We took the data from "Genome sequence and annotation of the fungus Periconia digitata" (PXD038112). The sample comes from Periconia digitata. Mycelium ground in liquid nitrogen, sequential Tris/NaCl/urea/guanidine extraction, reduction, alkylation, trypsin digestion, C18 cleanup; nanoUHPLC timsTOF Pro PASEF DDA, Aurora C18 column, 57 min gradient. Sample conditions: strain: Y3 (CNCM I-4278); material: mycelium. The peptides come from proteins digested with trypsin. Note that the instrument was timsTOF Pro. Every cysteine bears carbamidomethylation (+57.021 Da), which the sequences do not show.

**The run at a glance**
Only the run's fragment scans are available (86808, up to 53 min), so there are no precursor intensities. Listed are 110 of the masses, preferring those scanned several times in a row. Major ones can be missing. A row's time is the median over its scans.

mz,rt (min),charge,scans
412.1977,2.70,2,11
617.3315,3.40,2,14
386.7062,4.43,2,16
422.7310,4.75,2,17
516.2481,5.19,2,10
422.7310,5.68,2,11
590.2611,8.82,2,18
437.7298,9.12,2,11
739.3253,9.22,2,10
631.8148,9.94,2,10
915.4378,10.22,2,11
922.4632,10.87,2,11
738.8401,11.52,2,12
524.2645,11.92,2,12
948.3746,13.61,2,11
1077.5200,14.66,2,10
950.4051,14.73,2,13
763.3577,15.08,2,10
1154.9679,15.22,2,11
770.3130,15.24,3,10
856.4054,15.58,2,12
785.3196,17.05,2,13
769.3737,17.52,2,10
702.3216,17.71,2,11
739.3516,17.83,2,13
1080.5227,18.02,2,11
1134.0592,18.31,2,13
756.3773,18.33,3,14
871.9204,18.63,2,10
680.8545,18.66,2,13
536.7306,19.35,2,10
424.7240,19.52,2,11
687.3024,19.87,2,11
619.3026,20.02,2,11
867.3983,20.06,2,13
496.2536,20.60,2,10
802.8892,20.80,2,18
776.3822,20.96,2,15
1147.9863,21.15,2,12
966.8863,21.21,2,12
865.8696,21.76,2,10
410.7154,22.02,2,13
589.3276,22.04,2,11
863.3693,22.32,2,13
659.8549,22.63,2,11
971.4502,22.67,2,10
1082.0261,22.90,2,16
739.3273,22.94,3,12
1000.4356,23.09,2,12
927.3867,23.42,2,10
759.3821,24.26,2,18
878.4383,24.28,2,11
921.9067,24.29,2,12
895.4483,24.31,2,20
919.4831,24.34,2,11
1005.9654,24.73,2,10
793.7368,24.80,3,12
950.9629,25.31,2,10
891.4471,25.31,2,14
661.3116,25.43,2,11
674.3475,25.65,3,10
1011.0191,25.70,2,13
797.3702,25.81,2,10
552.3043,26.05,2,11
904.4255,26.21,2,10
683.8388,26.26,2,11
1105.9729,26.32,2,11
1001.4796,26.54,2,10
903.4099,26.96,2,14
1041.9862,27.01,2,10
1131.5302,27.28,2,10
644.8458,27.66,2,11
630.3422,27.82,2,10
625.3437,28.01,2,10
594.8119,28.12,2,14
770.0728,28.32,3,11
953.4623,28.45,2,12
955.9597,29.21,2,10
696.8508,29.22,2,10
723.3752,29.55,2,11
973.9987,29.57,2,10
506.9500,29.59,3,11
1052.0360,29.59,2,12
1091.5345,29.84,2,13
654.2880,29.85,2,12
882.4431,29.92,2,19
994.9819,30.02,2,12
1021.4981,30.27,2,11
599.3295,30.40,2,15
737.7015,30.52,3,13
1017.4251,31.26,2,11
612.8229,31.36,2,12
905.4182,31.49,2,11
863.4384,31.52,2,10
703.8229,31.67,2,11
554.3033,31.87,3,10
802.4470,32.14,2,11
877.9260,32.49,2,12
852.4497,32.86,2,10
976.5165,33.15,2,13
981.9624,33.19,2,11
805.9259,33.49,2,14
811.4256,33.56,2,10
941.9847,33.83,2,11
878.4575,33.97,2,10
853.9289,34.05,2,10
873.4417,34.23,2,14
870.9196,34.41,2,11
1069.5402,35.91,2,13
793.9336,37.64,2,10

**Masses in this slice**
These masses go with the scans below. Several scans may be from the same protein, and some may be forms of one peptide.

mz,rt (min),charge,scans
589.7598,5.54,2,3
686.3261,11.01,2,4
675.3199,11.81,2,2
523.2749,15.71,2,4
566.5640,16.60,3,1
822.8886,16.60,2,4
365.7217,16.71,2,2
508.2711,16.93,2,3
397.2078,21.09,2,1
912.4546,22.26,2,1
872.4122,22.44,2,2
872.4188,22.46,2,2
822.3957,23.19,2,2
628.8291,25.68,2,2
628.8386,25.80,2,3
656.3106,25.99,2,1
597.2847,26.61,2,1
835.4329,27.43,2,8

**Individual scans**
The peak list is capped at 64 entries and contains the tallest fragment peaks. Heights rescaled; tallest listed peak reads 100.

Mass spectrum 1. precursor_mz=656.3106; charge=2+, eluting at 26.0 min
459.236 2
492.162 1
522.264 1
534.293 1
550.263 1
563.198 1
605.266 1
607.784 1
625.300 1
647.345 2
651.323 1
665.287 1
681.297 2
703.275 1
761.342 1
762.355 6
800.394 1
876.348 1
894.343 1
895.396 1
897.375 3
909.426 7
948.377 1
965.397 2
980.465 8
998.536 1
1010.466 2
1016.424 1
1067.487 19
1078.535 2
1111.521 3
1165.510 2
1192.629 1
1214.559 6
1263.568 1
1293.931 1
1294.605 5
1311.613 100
Candidate peptides:
- PFSAFDNDAISK - 99%
Peak assignments:
- a5+, 522.264
- b5+, 550.263
- y11++, 607.784
- b6+, 665.287
- y7+, 762.355
- b8-H2O+, 876.348
- y8+, 909.426
- b9-NH3+, 948.377
- b9+, 965.397
- y9+, 980.465
- y10+, 1067.487
- b11+, 1165.510
- y11+, 1214.559
- prec+, 1311.613

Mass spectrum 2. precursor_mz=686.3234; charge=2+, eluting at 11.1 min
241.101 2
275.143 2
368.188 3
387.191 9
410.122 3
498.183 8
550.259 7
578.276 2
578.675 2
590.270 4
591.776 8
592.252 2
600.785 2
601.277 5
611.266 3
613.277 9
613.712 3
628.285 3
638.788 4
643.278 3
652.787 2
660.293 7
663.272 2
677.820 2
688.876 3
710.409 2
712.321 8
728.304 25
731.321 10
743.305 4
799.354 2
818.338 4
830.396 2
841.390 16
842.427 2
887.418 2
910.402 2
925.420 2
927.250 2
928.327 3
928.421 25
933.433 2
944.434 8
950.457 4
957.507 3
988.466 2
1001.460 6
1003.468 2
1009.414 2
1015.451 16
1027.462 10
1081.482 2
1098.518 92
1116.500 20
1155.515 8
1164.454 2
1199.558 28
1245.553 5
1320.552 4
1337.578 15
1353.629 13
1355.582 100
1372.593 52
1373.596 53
Candidate peptides:
- TATPGGGVAASDPDR - 99%
Peak assignments:
- internal-PGGGV, 368.188
- y3+, 387.191
- y13-NH3++, 591.776
- y6+, 660.293
- prec-NH3++, 677.820
- y7+, 731.321
- y8+, 830.396
- y9+, 887.418
- y10+, 944.434
- y11+, 1001.460
- y12-NH3+, 1081.482
- y12+, 1098.518
- y13+, 1199.558

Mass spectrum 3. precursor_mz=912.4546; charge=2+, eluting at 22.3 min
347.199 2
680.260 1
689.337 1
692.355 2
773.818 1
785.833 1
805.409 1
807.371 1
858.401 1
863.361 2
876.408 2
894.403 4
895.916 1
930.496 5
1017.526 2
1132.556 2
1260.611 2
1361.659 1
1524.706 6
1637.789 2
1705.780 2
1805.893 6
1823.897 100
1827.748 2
Candidate peptides:
- VSIYTQDSPSQSAITAR - 99%
Peak assignments:
- y3+, 347.199
- b6+, 692.355
- b7+, 807.371
- b8-H2O+, 876.408
- b8+, 894.403
- y9+, 930.496
- y10+, 1017.526
- y11+, 1132.556
- y12+, 1260.611
- y13+, 1361.659
- y14+, 1524.706
- y15+, 1637.789
- prec+, 1823.897

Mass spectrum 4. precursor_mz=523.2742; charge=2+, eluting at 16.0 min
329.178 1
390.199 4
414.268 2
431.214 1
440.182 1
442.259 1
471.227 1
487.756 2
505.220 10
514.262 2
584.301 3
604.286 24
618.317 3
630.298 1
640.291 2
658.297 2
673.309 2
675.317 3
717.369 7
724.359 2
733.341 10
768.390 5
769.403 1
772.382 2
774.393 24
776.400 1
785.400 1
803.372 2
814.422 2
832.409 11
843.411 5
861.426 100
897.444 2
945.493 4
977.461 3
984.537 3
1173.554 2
Candidate peptides:
- AISGIVDGEGK - 99%
Peak assignments:
- b4+, 329.178
- a5+, 414.268
- y9++, 431.214
- b5+, 442.259
- y10++, 487.756
- y5+, 505.220
- y6+, 604.286
- y7+, 717.369
- y8+, 774.393
- y9-H2O+, 843.411
- y9+, 861.426

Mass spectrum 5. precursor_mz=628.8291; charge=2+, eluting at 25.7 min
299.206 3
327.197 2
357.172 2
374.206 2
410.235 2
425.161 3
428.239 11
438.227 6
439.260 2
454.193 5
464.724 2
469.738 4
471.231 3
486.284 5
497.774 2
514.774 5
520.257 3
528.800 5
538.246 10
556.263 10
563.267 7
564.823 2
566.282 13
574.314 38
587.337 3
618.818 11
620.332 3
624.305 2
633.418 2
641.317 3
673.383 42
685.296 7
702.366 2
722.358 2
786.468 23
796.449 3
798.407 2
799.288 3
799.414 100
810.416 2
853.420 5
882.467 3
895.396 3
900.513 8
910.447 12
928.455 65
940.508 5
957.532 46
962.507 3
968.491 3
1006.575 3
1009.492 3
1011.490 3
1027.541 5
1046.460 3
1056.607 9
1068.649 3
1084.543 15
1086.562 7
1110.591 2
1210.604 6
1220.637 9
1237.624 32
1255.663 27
Candidate peptides:
- EAVGNLVGAEGLK - 90%
Peak assignments:
- y3-H2O+, 299.206
- b4+, 357.172
- b5-NH3+, 454.193
- y11++, 528.800
- b6-H2O+, 566.282
- y6+, 574.314
- prec-NH3++, 620.332
- y7+, 673.383
- y8+, 786.468
- y9+, 900.513
- y10-NH3+, 940.508
- y10+, 957.532
- y11+, 1056.607
- b12+, 1110.591
Likely co-fragmented peptide: GLGVEPDTLEPK, charge 2, m/z 627.83; its peaks: y5+ 587.337, y6+ 702.366, y7+ 799.414, y8+ 928.455, b10+ 1011.490, y10+ 1084.543

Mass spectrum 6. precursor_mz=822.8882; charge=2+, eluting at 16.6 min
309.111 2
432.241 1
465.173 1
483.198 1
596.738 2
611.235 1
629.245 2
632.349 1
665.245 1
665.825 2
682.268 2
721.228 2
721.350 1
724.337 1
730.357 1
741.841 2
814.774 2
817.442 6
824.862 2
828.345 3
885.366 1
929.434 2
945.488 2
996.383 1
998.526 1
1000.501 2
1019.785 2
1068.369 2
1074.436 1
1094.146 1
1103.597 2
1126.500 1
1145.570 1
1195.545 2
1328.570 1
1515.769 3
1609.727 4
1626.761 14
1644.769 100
Candidate peptides:
- EGQGQEAQGQLSDLGK - 99%
Peak assignments:
- y4+, 432.241
- b6-H2O+, 611.235
- b6+, 629.245
- y6+, 632.349
- y13++, 665.825
- b7-H2O+, 682.268
- y14-NH3++, 721.350
- y8+, 817.442
- b8+, 828.345
- b9+, 885.366
- y9+, 945.488
- b10-NH3+, 996.383
- y10-H2O+, 998.526
- b11+, 1126.500
- y11+, 1145.570
- b12-H2O+, 1195.545
- b13+, 1328.570
- prec+, 1644.769

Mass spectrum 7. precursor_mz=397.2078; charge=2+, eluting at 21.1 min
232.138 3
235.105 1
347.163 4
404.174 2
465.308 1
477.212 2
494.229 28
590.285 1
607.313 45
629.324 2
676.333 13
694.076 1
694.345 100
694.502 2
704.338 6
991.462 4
Candidate peptides:
- VSLFDGR - 99%
Peak assignments:
- y2+, 232.138
- y3+, 347.163
- y4+, 494.229
- y5-NH3+, 590.285
- y5+, 607.313
- y6-H2O+, 676.333
- y6+, 694.345

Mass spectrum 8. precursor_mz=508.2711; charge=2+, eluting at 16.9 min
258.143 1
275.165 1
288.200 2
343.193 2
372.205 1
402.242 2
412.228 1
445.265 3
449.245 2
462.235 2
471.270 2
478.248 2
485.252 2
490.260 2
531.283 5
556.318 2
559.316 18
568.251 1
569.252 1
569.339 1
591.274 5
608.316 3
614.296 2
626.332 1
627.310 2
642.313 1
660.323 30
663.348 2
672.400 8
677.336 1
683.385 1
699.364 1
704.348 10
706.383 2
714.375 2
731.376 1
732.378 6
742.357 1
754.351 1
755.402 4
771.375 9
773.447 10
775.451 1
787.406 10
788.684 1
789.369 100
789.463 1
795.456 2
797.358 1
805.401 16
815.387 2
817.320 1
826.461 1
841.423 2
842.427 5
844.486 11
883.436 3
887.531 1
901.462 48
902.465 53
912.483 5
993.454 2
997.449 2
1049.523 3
Candidate peptides:
- ILEEENLR - 99%
Peak assignments:
- y2+, 288.200
- y3+, 402.242
- b4+, 485.252
- y4+, 531.283
- b5+, 614.296
- y5-H2O+, 642.313
- y5+, 660.323
- y6+, 789.369
- b7+, 841.423

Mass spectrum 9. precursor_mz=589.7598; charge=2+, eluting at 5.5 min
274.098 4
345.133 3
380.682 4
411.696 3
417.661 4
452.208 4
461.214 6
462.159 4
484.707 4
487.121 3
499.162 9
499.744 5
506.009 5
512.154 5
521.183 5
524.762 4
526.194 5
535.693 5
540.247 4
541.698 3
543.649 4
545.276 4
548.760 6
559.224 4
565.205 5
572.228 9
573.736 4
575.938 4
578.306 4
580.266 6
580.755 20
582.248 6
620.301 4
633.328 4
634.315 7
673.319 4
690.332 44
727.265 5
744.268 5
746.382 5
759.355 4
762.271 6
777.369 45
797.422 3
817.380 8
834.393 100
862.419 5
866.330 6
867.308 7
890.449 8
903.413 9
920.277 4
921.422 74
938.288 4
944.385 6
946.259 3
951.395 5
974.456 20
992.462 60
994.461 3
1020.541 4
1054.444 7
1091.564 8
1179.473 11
Candidate peptides:
- GEASGSGSELER - 99%
Peak assignments:
- b4+, 345.133
- y7-NH3++, 380.682
- y9-H2O++, 452.208
- y9++, 461.214
- prec-H2O++, 580.755
- y5+, 633.328
- y6-NH3+, 673.319
- y6+, 690.332
- b9-H2O+, 744.268
- y7-H2O+, 759.355
- b9+, 762.271
- y7+, 777.369
- y8-NH3+, 817.380
- y8+, 834.393
- y9-H2O+, 903.413
- y9+, 921.422
- y10-H2O+, 974.456
- y10+, 992.462

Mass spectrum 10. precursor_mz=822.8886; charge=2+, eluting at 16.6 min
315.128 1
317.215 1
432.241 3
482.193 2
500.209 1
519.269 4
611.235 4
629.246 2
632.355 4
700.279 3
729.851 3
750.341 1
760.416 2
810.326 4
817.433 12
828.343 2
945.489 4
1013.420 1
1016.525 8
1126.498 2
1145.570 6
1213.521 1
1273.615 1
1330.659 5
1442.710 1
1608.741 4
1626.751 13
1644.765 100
The same precursor as scan 6 and at about the same time. The peaks in common include scan 6's b6+, b8+, b11+, y4+, y6+, y8+, y9+ and y11+.
Candidate peptides:
- EGQGQEAQGQLSDLGK - 99%
Peak assignments:
- b3+, 315.128
- y3+, 317.215
- y4+, 432.241
- b5-H2O+, 482.193
- b5+, 500.209
- y5+, 519.269
- b6-H2O+, 611.235
- b6+, 629.246
- y6+, 632.355
- b7+, 700.279
- y14++, 729.851
- y7+, 760.416
- b8-H2O+, 810.326
- y8+, 817.433
- b8+, 828.343
- y9+, 945.489
- b10+, 1013.420
- y10+, 1016.525
- b11+, 1126.498
- y11+, 1145.570
- b12+, 1213.521
- y12+, 1273.615
- y13+, 1330.659
- prec+, 1644.765

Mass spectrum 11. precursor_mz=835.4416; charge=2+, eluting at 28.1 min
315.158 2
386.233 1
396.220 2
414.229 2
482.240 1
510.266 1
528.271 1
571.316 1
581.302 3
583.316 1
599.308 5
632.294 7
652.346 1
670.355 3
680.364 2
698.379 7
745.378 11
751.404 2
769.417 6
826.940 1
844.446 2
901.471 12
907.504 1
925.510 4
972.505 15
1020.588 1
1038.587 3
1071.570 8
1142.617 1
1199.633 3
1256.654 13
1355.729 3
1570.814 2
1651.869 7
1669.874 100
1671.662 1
Candidate peptides:
- VGGTVGGAVAGVLGNDAQK - 99%
Peak assignments:
- b5-H2O+, 396.220
- b5+, 414.229
- b7-H2O+, 510.266
- b7+, 528.271
- a8+, 571.316
- b8-H2O+, 581.302
- b8+, 599.308
- y6+, 632.294
- b9-H2O+, 680.364
- b9+, 698.379
- y7+, 745.378
- b10-H2O+, 751.404
- b10+, 769.417
- prec-NH3++, 826.940
- y8+, 844.446
- y9+, 901.471
- b12-H2O+, 907.504
- b12+, 925.510
- y10+, 972.505
- b13-H2O+, 1020.588
- b13+, 1038.587
- y11+, 1071.570
- y12+, 1142.617
- y13+, 1199.633
- y14+, 1256.654
- y15+, 1355.729
- y18+, 1570.814
- prec+, 1669.874

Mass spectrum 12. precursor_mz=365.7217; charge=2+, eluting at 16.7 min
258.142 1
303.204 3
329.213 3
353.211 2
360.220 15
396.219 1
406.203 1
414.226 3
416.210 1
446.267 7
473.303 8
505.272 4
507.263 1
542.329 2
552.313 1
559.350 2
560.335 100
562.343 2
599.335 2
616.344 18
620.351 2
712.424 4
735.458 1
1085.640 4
Candidate peptides:
- GISLGVGK - 90%
Peak assignments:
- b3+, 258.142
- b4-H2O+, 353.211
- y4+, 360.220
- y5+, 473.303
- y6-H2O+, 542.329
- y6+, 560.335

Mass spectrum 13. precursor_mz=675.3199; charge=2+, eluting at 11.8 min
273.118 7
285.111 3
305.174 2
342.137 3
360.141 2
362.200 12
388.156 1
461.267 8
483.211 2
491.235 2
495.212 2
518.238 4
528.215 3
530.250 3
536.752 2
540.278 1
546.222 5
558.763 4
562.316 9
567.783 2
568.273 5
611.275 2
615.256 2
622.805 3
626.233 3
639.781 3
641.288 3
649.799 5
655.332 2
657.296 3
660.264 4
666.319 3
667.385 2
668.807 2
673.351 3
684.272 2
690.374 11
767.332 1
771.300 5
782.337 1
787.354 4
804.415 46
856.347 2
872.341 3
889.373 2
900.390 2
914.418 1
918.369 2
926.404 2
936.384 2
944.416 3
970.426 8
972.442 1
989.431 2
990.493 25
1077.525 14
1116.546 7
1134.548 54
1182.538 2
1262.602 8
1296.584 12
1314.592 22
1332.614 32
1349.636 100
Candidate peptides:
- SQGSWNQTVGSAK - 99%
Peak assignments:
- b3+, 273.118
- b4-H2O+, 342.137
- y4+, 362.200
- internal-SWN, 388.156
- y5+, 461.267
- b5-H2O+, 528.215
- b5+, 546.222
- y6+, 562.316
- y11++, 567.783
- y12-H2O++, 622.805
- b6+, 660.264
- prec-H2O++, 666.319
- y7-NH3+, 673.351
- y7+, 690.374
- b7-NH3+, 771.300
- y8+, 804.415
- b8-NH3+, 872.341
- b8+, 889.373
- b9-H2O+, 970.426
- y9+, 990.493
- y10+, 1077.525
- y11-H2O+, 1116.546
- y11+, 1134.548
- y12+, 1262.602
- prec+, 1349.636

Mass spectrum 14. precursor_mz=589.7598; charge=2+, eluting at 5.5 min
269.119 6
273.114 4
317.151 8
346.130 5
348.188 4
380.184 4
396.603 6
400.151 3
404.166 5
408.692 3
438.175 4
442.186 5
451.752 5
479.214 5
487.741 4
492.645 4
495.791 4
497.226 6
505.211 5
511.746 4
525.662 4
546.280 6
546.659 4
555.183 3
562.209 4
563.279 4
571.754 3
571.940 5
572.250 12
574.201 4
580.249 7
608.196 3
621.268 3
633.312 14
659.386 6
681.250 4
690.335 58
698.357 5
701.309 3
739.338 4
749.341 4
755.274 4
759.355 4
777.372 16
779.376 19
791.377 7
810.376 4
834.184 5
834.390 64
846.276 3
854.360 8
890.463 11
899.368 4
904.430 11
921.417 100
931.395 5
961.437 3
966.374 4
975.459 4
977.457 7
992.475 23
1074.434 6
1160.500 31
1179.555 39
The same precursor as scan 9 and at about the same time. Recurring here: scan 9's y6+, y7+, y8+, y9+ and y10+.
Candidate peptides:
- GEASGSGSELER - 99%
Peak assignments:
- y7-H2O++, 380.184
- y8-H2O++, 408.692
- y4+, 546.280
- y5+, 633.312
- y6+, 690.335
- y7-H2O+, 759.355
- y7+, 777.372
- y8+, 834.390
- y9+, 921.417
- y10+, 992.475

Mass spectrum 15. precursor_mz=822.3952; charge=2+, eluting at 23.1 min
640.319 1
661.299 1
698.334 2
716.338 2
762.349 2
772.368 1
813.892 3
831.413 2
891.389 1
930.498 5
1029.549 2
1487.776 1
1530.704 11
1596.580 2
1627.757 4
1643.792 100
Candidate peptides:
- LPSNVELETHDFSR - 90%
Peak assignments:
- b6+, 640.319
- y5+, 661.299
- y6+, 762.349
- prec-NH3++, 813.892
- y7+, 891.389
- y13+, 1530.704
- prec+, 1643.792

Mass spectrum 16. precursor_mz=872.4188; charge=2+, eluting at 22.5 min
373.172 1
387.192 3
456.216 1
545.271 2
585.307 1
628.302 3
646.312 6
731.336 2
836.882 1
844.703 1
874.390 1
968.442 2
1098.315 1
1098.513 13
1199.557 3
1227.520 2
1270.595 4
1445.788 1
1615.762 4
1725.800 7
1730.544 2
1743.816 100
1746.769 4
Relative to scan 2, this peptide measures about 372.19 Da heavier. Shared peaks include scan 2's y3+, y7+, y12+ and y13+.
Candidate peptides:
- AGPFTATPGGGVAASDPDR - 90%
Peak assignments:
- y3+, 387.192
- b5-H2O+, 456.216
- b6+, 545.271
- b7-H2O+, 628.302
- b7+, 646.312
- y7+, 731.336
- y18++, 836.882
- y12+, 1098.513
- y13+, 1199.557
- y14+, 1270.595
- y17+, 1615.762
- prec+, 1743.816

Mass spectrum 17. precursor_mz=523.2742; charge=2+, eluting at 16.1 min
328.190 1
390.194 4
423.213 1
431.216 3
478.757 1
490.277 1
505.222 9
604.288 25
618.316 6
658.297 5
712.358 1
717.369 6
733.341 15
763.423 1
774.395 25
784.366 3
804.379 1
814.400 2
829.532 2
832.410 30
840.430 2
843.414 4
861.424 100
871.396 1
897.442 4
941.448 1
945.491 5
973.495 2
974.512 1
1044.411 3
The same precursor as scan 4 and at about the same time. Shared peaks include that scan's y5+, y6+, y7+, y8+, y9+ and y9++.
Candidate peptides:
- AISGIVDGEGK - 99%
Peak assignments:
- y4+, 390.194
- y9++, 431.216
- y10-H2O++, 478.757
- y5+, 505.222
- y6+, 604.288
- y7+, 717.369
- y8+, 774.395
- y9-H2O+, 843.414
- y9+, 861.424
- y10+, 974.512

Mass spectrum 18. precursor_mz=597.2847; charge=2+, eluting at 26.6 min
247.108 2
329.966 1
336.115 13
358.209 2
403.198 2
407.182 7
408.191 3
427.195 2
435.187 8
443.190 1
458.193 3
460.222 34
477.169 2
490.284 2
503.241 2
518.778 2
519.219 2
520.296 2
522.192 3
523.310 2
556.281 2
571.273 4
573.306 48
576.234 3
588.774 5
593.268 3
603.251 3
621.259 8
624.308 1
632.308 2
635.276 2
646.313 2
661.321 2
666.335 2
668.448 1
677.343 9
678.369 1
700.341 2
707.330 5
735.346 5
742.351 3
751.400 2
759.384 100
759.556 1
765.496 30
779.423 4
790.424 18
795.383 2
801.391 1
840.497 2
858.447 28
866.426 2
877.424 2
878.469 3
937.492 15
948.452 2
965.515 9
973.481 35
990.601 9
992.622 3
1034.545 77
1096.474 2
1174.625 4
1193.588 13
Candidate peptides:
- GYDVWLGNNR - 99%
Peak assignments:
- b3+, 336.115
- y3+, 403.198
- b4+, 435.187
- y4-NH3+, 443.190
- y4+, 460.222
- y5-NH3+, 556.281
- y5+, 573.306
- prec-NH3++, 588.774
- a5+, 593.268
- b5-H2O+, 603.251
- b5+, 621.259
- y6-NH3+, 742.351
- y6+, 759.384
- y7+, 858.447
- y8+, 973.481

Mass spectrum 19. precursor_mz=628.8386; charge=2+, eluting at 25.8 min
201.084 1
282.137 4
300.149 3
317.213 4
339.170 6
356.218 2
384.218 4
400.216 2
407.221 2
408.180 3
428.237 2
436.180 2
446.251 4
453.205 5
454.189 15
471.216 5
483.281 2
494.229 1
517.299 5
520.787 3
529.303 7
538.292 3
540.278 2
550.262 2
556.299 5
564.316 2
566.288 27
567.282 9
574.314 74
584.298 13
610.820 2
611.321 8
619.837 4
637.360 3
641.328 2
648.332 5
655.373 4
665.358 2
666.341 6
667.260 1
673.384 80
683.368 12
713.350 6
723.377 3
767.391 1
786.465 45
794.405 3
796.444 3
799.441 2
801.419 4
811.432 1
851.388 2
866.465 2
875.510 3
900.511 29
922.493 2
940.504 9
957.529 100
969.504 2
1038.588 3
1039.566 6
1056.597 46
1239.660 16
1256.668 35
The same precursor as scan 5 and at about the same time. Recurring here: scan 5's y6+, y7+, y8+, y9+, y10+ and y11+.
Candidate peptides:
- EAVGNLVGAEGLK - 99%
Peak assignments:
- b2+, 201.084
- b3+, 300.149
- y3+, 317.213
- internal-VGNL, 384.218
- y4+, 446.251
- b5-H2O+, 453.205
- b5-NH3+, 454.189
- b5+, 471.216
- y5+, 517.299
- y6-H2O+, 556.299
- y12++, 564.316
- b6-H2O+, 566.288
- y6+, 574.314
- b6+, 584.298
- prec-H2O++, 619.837
- y7-H2O+, 655.373
- b7-H2O+, 665.358
- b7-NH3+, 666.341
- y7+, 673.384
- b7+, 683.368
- y8+, 786.465
- b9-NH3+, 794.405
- b9+, 811.432
- y9+, 900.511
- y10-NH3+, 940.504
- y10+, 957.529
- y11-H2O+, 1038.588
- y11-NH3+, 1039.566
- y11+, 1056.597
- prec+, 1256.668

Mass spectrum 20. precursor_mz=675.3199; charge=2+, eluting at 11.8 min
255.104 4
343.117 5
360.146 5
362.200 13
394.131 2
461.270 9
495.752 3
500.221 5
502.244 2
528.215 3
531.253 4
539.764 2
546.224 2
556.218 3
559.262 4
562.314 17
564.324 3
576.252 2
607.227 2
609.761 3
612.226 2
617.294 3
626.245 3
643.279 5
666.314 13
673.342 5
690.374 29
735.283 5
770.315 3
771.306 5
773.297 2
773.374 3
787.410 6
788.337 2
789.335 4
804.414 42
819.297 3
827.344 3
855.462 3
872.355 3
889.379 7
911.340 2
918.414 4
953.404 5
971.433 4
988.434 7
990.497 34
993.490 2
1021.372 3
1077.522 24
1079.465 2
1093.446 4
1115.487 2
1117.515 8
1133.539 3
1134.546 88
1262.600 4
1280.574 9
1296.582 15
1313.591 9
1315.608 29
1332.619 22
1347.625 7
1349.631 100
The same precursor as scan 13 and at about the same time. Recurring here: that scan's y5+, y6+, y7+, y8+, y9+, y10+, y11+ and y12+.
Candidate peptides:
- SQGSWNQTVGSAK - 99%
Peak assignments:
- b3-H2O+, 255.104
- b4-NH3+, 343.117
- b4+, 360.146
- y4+, 362.200
- y5+, 461.270
- y9++, 495.752
- b5-H2O+, 528.215
- b5+, 546.224
- y11-NH3++, 559.262
- y6+, 562.314
- prec-H2O++, 666.314
- y7-NH3+, 673.342
- y7+, 690.374
- b7-H2O+, 770.315
- b7-NH3+, 771.306
- b7+, 788.337
- y8+, 804.414
- b8-NH3+, 872.355
- b8+, 889.379
- b9-NH3+, 971.433
- b9+, 988.434
- y9+, 990.497
- y10+, 1077.522
- b11-NH3+, 1115.487
- y11-NH3+, 1117.515
- y11+, 1134.546
- y12+, 1262.600
- prec+, 1349.631

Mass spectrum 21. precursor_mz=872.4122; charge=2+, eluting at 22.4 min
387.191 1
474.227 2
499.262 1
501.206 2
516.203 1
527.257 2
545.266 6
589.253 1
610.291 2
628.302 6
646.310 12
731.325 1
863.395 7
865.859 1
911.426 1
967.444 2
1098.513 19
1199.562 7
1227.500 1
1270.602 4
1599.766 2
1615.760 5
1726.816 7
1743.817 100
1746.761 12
The same precursor as scan 16 and at about the same time. Recurring here: scan 16's b6+, b7+, y3+, y7+, y12+, y13+, y14+ and y17+.
Candidate peptides:
- AGPFTATPGGGVAASDPDR - 90%
Peak assignments:
- y3+, 387.191
- b5+, 474.227
- b6-H2O+, 527.257
- b6+, 545.266
- y5+, 589.253
- b7-H2O+, 628.302
- b7+, 646.310
- y7+, 731.325
- prec-H2O++, 863.395
- y12+, 1098.513
- y13+, 1199.562
- y14+, 1270.602
- y17+, 1615.760
- prec+, 1743.817

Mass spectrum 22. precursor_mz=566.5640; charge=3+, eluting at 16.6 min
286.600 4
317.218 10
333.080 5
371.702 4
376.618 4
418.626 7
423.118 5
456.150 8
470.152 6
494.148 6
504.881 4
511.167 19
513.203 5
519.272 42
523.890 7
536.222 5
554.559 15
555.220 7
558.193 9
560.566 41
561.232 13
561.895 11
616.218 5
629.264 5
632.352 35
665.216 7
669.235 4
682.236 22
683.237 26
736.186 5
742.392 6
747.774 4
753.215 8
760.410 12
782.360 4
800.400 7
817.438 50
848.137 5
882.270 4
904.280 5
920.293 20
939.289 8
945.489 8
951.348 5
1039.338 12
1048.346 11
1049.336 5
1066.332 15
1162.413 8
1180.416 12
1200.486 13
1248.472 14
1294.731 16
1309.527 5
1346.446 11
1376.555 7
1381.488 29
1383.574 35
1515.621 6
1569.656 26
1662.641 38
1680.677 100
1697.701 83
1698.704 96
Candidate peptides:
- EGQGQEAQGQLSDLGK and an iron(III) ion in place of three protons (+52.911 Da), position not fixed by the fragments - 40%
- something unlisted - 60%
Peak assignments:
- y3+, 317.218
- y7-H2O++, 371.702
- y5+, 519.272
- prec-H2O+++, 560.566
- y6+, 632.352
- b7-NH3+, 736.186
- y7-H2O+, 742.392
- b7+, 753.215
- y7+, 760.410
- y8-NH3+, 800.400
- y8+, 817.438
- y9+, 945.489
- b10-H2O+, 1048.346
- b10+, 1066.332
- b11-NH3+, 1162.413
- y12-NH3+, 1309.527
- b13+, 1381.488
- y13+, 1383.574

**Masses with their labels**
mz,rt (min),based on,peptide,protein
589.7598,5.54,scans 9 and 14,GEASGSGSELER,AB hydrolase-1 domain-containing protein (A0A9W4U6L7)
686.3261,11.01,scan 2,TATPGGGVAASDPDR,CsbD-like domain-containing protein (A0A9W4UBF5)
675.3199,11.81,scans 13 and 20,SQGSWNQTVGSAK,CsbD-like domain-containing protein (A0A9W4UBF5)
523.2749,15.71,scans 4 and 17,AISGIVDGEGK,AB hydrolase-1 domain-containing protein (A0A9W4U6L7)
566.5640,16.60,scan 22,EGQGQEAQGQLSDLGK with an iron(III) ion in place of three protons (+52.911 Da); the site is not settled (only a guess),"CsbD-like domain-containing protein (A0A9W4UBF5), if the peptide is right"
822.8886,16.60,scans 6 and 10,EGQGQEAQGQLSDLGK,CsbD-like domain-containing protein (A0A9W4UBF5)
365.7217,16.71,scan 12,GISLGVGK,AB hydrolase-1 domain-containing protein (A0A9W4U6L7)
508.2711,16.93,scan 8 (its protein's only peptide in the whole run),ILEEENLR,PHD-type domain-containing protein (A0A9W4U2P8) (rests on one peptide)
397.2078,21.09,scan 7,VSLFDGR,AB hydrolase-1 domain-containing protein (A0A9W4U6L7)
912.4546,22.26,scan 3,VSIYTQDSPSQSAITAR,AB hydrolase-1 domain-containing protein (A0A9W4U6L7)
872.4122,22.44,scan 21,AGPFTATPGGGVAASDPDR,CsbD-like domain-containing protein (A0A9W4UBF5)
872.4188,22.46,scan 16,AGPFTATPGGGVAASDPDR,CsbD-like domain-containing protein (A0A9W4UBF5)
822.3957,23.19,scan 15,LPSNVELETHDFSR,DDHD domain-containing protein (A0A9W4UE11)
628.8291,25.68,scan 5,EAVGNLVGAEGLK,CsbD-like domain-containing protein (A0A9W4UBF5)
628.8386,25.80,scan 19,EAVGNLVGAEGLK,CsbD-like domain-containing protein (A0A9W4UBF5)
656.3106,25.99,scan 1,PFSAFDNDAISK,DDHD domain-containing protein (A0A9W4UE11)
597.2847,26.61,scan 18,GYDVWLGNNR,AB hydrolase-1 domain-containing protein (A0A9W4U6L7)
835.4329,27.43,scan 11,VGGTVGGAVAGVLGNDAQK,CsbD-like domain-containing protein (A0A9W4UBF5)

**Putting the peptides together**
- Scans 1 and 15: 2 peptides of DDHD domain-containing protein (PDIGIT_LOCUS7312, A0A9W4UE11). These scans cover residues 77-88 and 909-922 of its 1002 residues.
- Scans 2, 5, 6, 10, 11, 13, 16, 19, 20 and 21: 6 peptides of CsbD-like domain-containing protein (PDIGIT_LOCUS5867, A0A9W4UBF5). These scans cover residues 69-113, 122-137 and 143-161 of its 188 residues. Scan 22 may belong here too.
- Scans 3, 4, 7, 9, 12, 14, 17 and 18: 6 peptides of AB hydrolase-1 domain-containing protein (PDIGIT_LOCUS2802, A0A9W4U6L7). These scans cover residues 168-177, 566-582 and 631-668 of its 680 residues.